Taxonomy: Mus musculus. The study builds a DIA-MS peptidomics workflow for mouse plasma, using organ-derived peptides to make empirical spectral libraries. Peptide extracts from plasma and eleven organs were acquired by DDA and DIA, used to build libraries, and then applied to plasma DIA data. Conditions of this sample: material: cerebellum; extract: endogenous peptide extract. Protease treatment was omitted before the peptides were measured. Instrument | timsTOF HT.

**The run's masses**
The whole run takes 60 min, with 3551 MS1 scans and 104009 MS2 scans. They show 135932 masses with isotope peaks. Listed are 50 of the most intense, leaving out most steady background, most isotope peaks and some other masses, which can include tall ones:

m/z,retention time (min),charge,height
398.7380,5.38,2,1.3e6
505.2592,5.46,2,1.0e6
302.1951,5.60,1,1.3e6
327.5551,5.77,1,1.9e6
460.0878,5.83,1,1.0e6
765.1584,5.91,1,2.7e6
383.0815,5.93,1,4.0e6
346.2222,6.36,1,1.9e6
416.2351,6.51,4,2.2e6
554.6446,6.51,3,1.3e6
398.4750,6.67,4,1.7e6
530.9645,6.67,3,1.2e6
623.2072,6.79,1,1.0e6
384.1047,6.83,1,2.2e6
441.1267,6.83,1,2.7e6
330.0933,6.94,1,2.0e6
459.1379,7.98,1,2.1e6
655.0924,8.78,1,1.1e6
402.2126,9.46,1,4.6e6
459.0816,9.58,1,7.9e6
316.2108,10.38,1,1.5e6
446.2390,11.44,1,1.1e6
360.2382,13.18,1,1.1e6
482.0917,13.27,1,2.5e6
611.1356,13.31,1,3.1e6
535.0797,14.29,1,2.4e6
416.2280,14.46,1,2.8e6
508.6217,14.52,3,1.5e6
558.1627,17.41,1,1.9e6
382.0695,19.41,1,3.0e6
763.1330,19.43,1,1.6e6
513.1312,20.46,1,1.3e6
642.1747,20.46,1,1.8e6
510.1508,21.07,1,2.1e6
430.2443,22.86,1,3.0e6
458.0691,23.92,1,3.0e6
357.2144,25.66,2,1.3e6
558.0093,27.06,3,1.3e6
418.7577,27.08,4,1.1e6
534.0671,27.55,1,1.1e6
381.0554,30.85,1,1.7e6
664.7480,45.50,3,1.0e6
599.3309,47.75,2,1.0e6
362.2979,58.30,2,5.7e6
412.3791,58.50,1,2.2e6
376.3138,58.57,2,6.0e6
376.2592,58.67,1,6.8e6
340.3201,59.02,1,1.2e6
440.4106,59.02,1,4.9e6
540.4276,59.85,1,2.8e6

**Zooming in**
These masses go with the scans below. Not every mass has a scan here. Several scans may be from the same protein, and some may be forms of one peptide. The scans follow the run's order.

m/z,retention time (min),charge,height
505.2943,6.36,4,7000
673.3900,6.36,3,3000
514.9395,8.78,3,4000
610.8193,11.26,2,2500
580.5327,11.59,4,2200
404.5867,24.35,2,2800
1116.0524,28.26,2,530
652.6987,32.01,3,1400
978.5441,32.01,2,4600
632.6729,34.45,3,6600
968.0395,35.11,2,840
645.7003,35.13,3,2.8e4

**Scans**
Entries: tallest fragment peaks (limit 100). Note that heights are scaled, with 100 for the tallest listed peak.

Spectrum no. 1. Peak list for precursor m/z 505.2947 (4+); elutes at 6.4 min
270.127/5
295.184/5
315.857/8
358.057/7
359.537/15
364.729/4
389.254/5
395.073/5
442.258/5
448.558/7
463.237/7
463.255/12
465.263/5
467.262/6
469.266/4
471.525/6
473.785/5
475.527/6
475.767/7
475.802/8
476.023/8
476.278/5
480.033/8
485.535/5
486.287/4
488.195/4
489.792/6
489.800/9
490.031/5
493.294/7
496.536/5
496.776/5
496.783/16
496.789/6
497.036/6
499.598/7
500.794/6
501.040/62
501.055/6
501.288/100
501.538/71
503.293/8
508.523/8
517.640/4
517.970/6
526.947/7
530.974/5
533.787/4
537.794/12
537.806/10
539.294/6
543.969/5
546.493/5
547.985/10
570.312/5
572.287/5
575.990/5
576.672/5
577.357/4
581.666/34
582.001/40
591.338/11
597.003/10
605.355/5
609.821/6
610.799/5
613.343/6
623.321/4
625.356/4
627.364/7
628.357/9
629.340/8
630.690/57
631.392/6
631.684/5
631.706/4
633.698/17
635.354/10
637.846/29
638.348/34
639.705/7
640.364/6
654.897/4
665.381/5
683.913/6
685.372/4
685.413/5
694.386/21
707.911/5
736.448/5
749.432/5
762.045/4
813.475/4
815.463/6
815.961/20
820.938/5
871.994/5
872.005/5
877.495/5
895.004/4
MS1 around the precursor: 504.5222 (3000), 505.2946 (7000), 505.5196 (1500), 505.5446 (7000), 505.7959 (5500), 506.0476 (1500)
Peak annotations: 315.86 is y(7) 3+, 537.81 is y(8) 2+ +E, 637.85 is y(10) 2+ +AE, 694.39 is y(11) 2+ +L, 463.26 is y(11) 3+, 815.46 is y(13) 2+ +NK, 543.97 is y(13) 3+, 871.99 is y(14) 2+ +L, 581.67 is y(14) 3+, 630.69 is y(15) 3+ +F, 389.25 is b(3) +KFL, 503.29 is b(4) +N, 631.39 is b(5) +K, 547.99 is b(13) 3+, 633.70 is b(15) 3+ +KE, 629.34 is y(10)-NH3 2+, 685.37 is y(11)-H2O 2+, 749.43 is y(12)-H2O 2+, 500.79 is parent-H2O 4+, 501.04 is parent-NH3 4+, 570.31 is int. ERRQ, 501.29 is parent-NH3 4+ M+1, 501.54 is parent-NH3 4+ M+2, 582.00 is y(14) 3+ M+1, 638.35 is y(10) 2+ M+1
Candidate: KFLNKLAEERRQKKET
Posterior probability: 99%

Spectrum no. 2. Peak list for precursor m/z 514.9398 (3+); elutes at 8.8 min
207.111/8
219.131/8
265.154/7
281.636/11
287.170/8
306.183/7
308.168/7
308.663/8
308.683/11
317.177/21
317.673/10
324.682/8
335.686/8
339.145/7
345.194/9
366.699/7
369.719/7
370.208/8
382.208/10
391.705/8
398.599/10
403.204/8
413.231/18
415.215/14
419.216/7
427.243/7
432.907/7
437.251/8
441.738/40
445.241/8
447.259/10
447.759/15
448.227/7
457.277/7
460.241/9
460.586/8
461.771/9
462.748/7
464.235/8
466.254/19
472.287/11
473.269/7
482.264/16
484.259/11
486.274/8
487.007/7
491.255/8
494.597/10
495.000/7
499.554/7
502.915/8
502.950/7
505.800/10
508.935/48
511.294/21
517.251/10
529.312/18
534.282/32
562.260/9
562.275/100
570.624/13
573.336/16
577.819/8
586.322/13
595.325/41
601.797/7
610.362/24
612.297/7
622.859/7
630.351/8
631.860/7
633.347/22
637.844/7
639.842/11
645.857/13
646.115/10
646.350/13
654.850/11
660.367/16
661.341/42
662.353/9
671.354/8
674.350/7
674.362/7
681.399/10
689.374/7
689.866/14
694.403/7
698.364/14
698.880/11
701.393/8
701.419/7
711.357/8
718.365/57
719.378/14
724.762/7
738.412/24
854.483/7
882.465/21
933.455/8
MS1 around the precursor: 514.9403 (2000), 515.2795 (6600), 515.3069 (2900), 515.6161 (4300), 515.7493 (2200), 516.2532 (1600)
Peak annotations: 482.26 is y(4), 610.36 is y(5) +K, 681.40 is y(6) +A, 738.41 is y(7) +G, 413.23 is y(8) 2+ +S, 882.47 is y(9) +G, 441.74 is y(9) 2+, 654.85 is y(13) 2+, 562.28 is b(5), 281.64 is b(5) 2+, 661.34 is b(6) +V, 718.37 is b(7) +G, 403.20 is b(8) 2+ +S, 933.46 is b(10) +GA, 595.33 is b(12) 2+ +KK, 645.86 is b(13) 2+ +T, 689.37 is b(14) 2+ +S, 646.35 is y(13)-NH3 2+, 719.38 is y(14)-H2O 2+, 586.32 is b(12)-H2O 2+, 207.11 is a(2), 534.28 is a(5), 633.35 is a(6), 508.94 is parent-H2O 3+, 427.24 is int. RNGV
Candidate: SFRNGVGSGAKKTSF
Posterior probability: 99%

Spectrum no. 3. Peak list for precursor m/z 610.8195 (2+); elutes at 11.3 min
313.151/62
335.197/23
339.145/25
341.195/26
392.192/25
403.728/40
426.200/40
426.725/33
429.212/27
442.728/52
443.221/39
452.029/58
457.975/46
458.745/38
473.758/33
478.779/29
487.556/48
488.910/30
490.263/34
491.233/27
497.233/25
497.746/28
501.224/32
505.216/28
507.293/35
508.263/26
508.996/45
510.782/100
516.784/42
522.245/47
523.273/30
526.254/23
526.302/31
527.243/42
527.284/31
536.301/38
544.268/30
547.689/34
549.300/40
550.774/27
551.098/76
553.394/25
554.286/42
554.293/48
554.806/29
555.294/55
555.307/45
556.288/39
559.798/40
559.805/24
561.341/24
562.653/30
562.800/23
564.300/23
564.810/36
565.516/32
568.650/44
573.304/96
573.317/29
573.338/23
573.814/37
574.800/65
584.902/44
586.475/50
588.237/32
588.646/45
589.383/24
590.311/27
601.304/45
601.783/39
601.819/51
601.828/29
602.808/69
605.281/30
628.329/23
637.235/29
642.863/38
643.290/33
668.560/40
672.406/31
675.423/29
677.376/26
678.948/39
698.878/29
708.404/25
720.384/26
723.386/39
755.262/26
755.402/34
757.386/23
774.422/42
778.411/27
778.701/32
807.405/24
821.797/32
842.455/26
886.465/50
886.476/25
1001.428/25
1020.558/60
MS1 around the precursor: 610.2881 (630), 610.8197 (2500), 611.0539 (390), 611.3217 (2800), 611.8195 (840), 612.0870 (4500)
Peak annotations: 677.38 is y(6), 778.41 is y(7) +T, 1020.56 is y(9) +NK, 510.78 is y(9) 2+, 554.29 is y(10) 2+ +S, 443.22 is b(4), 544.27 is b(5) +T, 886.47 is b(8) +TLQ, 573.30 is b(10) 2+ +KM, 426.20 is b(4)-NH3, 526.25 is b(5)-H2O, 527.24 is b(5)-NH3, 564.30 is b(10)-H2O 2+, 601.82 is parent-H2O 2+
Candidate: (+42.01)-ASNKTTLQKMG
Posterior probability: 60%
Also possible: something unlisted, probability 40%

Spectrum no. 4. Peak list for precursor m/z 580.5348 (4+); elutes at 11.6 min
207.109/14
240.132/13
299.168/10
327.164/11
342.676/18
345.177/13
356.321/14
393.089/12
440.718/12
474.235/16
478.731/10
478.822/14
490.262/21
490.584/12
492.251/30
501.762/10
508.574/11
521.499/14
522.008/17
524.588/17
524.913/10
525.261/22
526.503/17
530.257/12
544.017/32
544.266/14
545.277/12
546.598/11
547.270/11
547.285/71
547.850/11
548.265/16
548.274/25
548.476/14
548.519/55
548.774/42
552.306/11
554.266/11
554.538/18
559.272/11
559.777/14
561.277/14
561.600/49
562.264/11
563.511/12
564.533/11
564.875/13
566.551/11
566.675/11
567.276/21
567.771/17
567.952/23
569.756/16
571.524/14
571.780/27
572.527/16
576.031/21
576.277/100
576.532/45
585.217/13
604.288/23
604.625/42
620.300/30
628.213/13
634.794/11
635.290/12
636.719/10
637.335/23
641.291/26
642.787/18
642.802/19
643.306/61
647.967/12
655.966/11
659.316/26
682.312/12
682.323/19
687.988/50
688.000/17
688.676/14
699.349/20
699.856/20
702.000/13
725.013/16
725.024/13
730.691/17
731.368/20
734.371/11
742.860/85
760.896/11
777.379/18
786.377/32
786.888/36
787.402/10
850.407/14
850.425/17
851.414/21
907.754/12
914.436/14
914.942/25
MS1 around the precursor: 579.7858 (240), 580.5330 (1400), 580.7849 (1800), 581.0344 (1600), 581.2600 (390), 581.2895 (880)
Peak annotations: 490.26 is y(4), 547.29 is y(5) +G, 342.68 is y(6) 2+ +H, 478.73 is y(9) 2+ +SQG, 642.80 is y(12) 2+ +GRD, 699.35 is y(13) 2+ +L, 742.86 is y(14) 2+ +S, 786.38 is y(15) 2+ +S, 524.59 is y(15) 3+, 850.41 is y(16) 2+ +Q, 567.28 is y(16) 3+, 914.44 is y(17) 2+ +Q, 688.00 is y(19) 3+ +SF, 730.69 is y(20) 3+ +K, 548.27 is y(20) 4+, 345.18 is b(3) +(+42.01)-SKS, 492.25 is b(4) +F, 620.30 is b(5) +Q, 682.32 is b(12) 2+, 530.26 is y(5)-NH3, 851.41 is y(8)-H2O, 777.38 is y(15)-H2O 2+, 240.13 is b(2)-H2O, 327.16 is b(3)-H2O, 474.24 is b(4)-H2O, 576.03 is parent-H2O 4+, 576.28 is parent-NH3 4+, 548.52 is y(20) 4+ M+1, 548.77 is y(20) 4+ M+2, 576.53 is parent-NH3 4+ M+1, 699.86 is y(13) 2+ M+1, 914.94 is y(17) 2+ M+1
Candidate: (+42.01)-SKSFQQSSLGRDSQGHGRDLS
Posterior probability: 99%

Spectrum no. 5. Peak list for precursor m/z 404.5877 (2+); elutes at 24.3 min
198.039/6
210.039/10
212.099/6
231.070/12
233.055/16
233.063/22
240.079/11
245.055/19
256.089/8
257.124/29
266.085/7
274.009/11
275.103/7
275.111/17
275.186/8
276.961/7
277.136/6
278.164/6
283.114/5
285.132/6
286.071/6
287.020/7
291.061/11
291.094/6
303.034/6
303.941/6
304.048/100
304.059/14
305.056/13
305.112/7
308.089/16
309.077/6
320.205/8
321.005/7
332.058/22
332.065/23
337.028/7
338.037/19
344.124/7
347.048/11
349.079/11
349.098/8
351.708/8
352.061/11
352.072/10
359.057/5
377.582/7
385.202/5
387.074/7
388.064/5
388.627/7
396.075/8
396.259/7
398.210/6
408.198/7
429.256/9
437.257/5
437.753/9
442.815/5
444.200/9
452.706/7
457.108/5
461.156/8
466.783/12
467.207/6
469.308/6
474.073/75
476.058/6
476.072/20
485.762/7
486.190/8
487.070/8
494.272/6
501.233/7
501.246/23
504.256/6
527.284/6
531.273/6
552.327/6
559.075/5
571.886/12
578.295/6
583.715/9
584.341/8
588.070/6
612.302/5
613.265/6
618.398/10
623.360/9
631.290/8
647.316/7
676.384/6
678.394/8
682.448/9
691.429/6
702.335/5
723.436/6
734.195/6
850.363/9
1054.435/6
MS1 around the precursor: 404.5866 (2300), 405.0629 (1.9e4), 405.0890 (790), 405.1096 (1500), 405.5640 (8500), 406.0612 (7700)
Peak annotations: nothing assigned
Candidate: not identified

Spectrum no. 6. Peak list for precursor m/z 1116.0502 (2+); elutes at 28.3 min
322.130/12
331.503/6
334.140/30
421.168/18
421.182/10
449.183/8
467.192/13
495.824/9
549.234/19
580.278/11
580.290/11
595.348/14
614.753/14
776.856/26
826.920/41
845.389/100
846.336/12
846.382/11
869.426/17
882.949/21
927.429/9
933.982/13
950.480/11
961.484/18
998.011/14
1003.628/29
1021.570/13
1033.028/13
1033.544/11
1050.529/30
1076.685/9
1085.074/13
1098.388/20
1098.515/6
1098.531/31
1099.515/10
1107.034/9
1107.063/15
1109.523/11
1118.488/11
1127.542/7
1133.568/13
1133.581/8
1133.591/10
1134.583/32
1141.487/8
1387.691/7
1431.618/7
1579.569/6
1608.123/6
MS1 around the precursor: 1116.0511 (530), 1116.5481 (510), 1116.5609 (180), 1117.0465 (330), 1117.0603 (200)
Peak annotations: 334.14 is y(3) +PSM, 421.17 is y(4) +S, 549.23 is y(5) +Q, 845.39 is y(8) +PAQ, 1098.53 is y(11) +PGV, 882.95 is y(17) 2+, 467.19 is b(4), 580.28 is b(5) +L, 961.48 is b(8) +PRQ, 1133.58 is b(10) +AT, 998.01 is b(19) 2+, 927.43 is y(9)-NH3, 449.18 is b(4)-H2O, 1033.03 is b(20)-NH3 2+, 1107.03 is parent-H2O 2+
Candidate: AMYTLPRQATPGVPAQQSPSM
Posterior probability: 90%

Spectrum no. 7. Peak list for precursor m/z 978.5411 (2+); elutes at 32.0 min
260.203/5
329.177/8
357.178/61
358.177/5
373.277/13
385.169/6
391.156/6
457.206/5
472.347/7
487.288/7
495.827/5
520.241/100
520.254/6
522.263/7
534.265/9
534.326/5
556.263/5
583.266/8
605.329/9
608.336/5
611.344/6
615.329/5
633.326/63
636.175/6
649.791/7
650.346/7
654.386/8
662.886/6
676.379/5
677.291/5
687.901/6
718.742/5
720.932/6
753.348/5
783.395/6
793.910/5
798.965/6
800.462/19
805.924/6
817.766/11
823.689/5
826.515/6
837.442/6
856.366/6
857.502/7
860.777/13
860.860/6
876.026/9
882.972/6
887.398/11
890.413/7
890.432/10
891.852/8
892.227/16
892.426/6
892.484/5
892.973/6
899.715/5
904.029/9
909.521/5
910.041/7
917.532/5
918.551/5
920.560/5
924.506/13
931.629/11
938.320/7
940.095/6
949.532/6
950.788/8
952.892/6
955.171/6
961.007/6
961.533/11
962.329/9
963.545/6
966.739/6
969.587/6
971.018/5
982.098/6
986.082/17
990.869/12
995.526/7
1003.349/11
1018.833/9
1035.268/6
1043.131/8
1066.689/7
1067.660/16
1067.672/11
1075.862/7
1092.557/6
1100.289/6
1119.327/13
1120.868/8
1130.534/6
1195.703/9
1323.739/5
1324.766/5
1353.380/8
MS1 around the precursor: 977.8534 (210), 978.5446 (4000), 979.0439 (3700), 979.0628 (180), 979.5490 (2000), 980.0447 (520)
Peak annotations: 373.28 is y(3) +LLK, 472.35 is y(4) +V, 1195.70 is y(11), 800.46 is y(14) 2+ +YIQ, 357.18 is b(3) +(+42.01)-SNI, 520.24 is b(4) +Y, 633.33 is b(5) +I, 890.43 is b(7) +QE, 783.40 is b(14)-H2O 2+, 329.18 is a(3), 605.33 is a(5)
Candidate: (+42.01)-SNIYIQEPPTNGKVLLK
Posterior probability: 90%

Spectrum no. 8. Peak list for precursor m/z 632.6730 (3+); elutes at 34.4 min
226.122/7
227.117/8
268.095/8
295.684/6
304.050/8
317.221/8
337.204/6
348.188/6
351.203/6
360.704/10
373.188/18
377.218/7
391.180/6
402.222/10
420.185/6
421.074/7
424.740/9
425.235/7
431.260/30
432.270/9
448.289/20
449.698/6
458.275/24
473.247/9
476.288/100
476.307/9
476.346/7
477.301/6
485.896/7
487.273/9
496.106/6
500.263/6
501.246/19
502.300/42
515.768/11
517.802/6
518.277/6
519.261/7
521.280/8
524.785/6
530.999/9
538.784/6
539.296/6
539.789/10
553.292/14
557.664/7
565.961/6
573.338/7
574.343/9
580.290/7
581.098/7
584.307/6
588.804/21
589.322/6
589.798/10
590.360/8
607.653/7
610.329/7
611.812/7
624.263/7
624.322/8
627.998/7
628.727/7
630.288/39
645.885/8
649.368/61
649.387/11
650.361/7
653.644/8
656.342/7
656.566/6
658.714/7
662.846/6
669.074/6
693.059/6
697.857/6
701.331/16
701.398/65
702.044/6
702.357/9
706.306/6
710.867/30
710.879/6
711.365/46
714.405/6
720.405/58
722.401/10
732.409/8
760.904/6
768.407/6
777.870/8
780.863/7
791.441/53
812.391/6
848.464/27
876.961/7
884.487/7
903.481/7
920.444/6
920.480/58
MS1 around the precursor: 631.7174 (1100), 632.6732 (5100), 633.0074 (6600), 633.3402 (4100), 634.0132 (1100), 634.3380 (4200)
Peak annotations: 317.22 is y(3) +GKL, 431.26 is y(4) +N, 502.30 is y(5) +A, 649.37 is y(6) +F, 720.41 is y(7) +A, 360.70 is y(7) 2+, 791.44 is y(8) +A, 920.48 is y(9) +E, 524.79 is y(10) 2+ +Q, 710.87 is y(13) 2+ +PQF, 377.22 is b(3) +KTF, 476.29 is b(4) +V, 573.34 is b(5) +P, 701.40 is b(6) +Q, 351.20 is b(6) 2+, 848.46 is b(7) +F, 424.74 is b(7) 2+, 553.29 is b(9) 2+ +QE, 588.80 is b(10) 2+ +A, 624.32 is b(11) 2+ +A, 697.86 is b(12) 2+ +F, 515.77 is y(10)-H2O 2+, 589.80 is y(11)-NH3 2+, 702.36 is y(13)-NH3 2+, 458.28 is b(4)-H2O, 580.29 is b(10)-NH3 2+, 448.29 is a(4), 373.19 is int. PQF, 501.25 is int. PQFQ, 630.29 is int. PQFQE, 711.37 is y(13) 2+ M+1
Candidate: KTFVPQFQEAAFANGKL
Posterior probability: 99%

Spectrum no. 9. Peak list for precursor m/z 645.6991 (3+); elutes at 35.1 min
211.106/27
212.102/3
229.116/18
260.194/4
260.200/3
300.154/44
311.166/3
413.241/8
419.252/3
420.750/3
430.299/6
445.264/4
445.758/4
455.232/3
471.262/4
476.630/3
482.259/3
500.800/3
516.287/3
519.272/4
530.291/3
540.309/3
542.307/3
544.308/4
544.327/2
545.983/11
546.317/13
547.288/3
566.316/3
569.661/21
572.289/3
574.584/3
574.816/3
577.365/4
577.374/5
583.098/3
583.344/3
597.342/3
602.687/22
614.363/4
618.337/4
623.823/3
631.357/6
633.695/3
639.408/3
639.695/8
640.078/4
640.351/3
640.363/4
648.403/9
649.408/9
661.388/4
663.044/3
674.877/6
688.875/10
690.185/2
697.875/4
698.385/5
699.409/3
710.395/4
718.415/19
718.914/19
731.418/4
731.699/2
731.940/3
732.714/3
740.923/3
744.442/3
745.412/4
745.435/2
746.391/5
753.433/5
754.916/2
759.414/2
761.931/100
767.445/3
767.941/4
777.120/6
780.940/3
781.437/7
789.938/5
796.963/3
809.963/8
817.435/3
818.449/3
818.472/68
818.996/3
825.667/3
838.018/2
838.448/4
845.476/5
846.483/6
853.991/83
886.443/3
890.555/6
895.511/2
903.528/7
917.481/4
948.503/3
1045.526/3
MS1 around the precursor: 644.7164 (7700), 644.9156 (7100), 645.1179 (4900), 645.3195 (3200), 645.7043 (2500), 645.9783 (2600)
Peak annotations: 260.19 is y(2) +LK, 430.30 is y(4) +GL, 577.37 is y(5) +F, 648.40 is y(6) +A, 890.56 is y(9) +GGK, 583.34 is y(11) 2+ +FQ, 661.39 is y(12) 2+ +R, 718.42 is y(13) 2+ +N, 761.93 is y(14) 2+ +S, 818.47 is y(15) 2+ +L, 545.98 is y(15) 3+, 853.99 is y(16) 2+ +A, 569.66 is y(16) 3+, 903.53 is y(17) 2+ +V, 602.69 is y(17) 3+, 229.12 is b(2) +(+42.01)-SV, 300.15 is b(3) +A, 413.24 is b(4) +L, 917.48 is b(8), 1045.53 is b(9) +Q, 838.45 is b(16) 2+, 574.82 is y(11)-NH3 2+, 809.96 is y(15)-NH3 2+, 845.48 is y(16)-NH3 2+, 211.11 is b(2)-H2O, 482.26 is b(5)-H2O, 639.70 is parent-H2O 3+, 546.32 is y(15) 3+ M+1, 718.91 is y(13) 2+ M+1
Candidate: (+42.01)-SVALSNRFQGGKAFGLLK
Posterior probability: 99%

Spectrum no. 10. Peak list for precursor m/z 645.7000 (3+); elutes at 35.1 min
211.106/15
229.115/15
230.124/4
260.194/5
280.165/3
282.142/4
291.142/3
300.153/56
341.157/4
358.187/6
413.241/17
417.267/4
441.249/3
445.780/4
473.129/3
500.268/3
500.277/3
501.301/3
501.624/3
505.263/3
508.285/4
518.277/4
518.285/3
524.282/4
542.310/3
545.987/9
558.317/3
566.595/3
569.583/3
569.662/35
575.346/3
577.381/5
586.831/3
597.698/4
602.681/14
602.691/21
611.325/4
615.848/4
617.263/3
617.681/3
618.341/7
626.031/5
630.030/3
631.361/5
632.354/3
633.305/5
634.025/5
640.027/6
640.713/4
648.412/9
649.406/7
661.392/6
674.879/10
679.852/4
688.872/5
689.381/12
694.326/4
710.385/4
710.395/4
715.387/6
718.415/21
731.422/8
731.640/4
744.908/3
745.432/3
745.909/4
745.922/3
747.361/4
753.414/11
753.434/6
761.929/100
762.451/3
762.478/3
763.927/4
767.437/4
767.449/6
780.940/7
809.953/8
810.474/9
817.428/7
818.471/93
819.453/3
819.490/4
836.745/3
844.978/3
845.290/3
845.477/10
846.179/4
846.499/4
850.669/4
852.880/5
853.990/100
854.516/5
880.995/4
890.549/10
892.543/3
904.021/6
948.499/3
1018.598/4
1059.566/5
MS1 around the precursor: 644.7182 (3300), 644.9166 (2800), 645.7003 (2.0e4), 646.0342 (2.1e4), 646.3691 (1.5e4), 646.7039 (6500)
Same precursor as scan 9 and at about the same time. Recurring here: that scan's y(9), y(12) 2+, y(13) 2+, y(14) 2+, y(15) 2+, y(15) 3+, y(16) 2+ and y(16) 3+.
Peak annotations: 260.19 is y(2) +LK, 577.38 is y(5) +FGL, 648.41 is y(6) +A, 417.27 is y(8) 2+ +GK, 890.55 is y(9) +G, 445.78 is y(9) 2+, 1018.60 is y(10) +Q, 661.39 is y(12) 2+ +RF, 718.42 is y(13) 2+ +N, 761.93 is y(14) 2+ +S, 818.47 is y(15) 2+ +L, 545.99 is y(15) 3+, 853.99 is y(16) 2+ +A, 569.66 is y(16) 3+, 229.12 is b(2) +(+42.01)-SV, 300.15 is b(3) +A, 413.24 is b(4) +L, 500.27 is b(5) +S, 679.85 is b(13) 2+, 501.30 is y(10)-NH3 2+, 753.41 is y(14)-NH3 2+, 809.95 is y(15)-NH3 2+, 844.98 is y(16)-H2O 2+, 845.48 is y(16)-NH3 2+, 211.11 is b(2)-H2O, 282.14 is b(3)-H2O, 640.03 is parent-NH3 3+, 358.19 is int. SNR
Candidate: (+42.01)-SVALSNRFQGGKAFGLLK
Posterior probability: 99%

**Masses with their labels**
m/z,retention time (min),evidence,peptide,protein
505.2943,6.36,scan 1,KFLNKLAEERRQKKET,Matr3
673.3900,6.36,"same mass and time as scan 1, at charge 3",KFLNKLAEERRQKKET,Matr3
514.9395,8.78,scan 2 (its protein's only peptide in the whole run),SFRNGVGSGAKKTSF,Nps (rests on one peptide)
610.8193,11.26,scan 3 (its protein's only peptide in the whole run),(+42.01)-ASNKTTLQKMG (uncertain),"Cbx3, if the peptide is right (rests on one peptide)"
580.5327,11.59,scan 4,(+42.01)-SKSFQQSSLGRDSQGHGRDLS,Matr3
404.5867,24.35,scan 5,unlabelled,-
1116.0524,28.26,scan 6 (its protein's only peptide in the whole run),AMYTLPRQATPGVPAQQSPSM,Kdm1a (rests on one peptide)
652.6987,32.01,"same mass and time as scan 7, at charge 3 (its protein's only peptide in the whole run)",(+42.01)-SNIYIQEPPTNGKVLLK,Cwc27 (rests on one peptide)
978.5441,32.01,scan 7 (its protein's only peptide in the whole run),(+42.01)-SNIYIQEPPTNGKVLLK,Cwc27 (rests on one peptide)
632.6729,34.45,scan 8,KTFVPQFQEAAFANGKL,Babam2
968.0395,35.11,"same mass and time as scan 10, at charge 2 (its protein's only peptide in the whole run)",(+42.01)-SVALSNRFQGGKAFGLLK,Aif1l (rests on one peptide)
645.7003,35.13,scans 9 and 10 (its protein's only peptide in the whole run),(+42.01)-SVALSNRFQGGKAFGLLK,Aif1l (rests on one peptide)

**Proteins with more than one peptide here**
- Scans 1 and 4: 2 peptides of Matrin-3 (Matr3, Q8K310). These scans cover residues 2-22 and 831-846 of its 846 residues.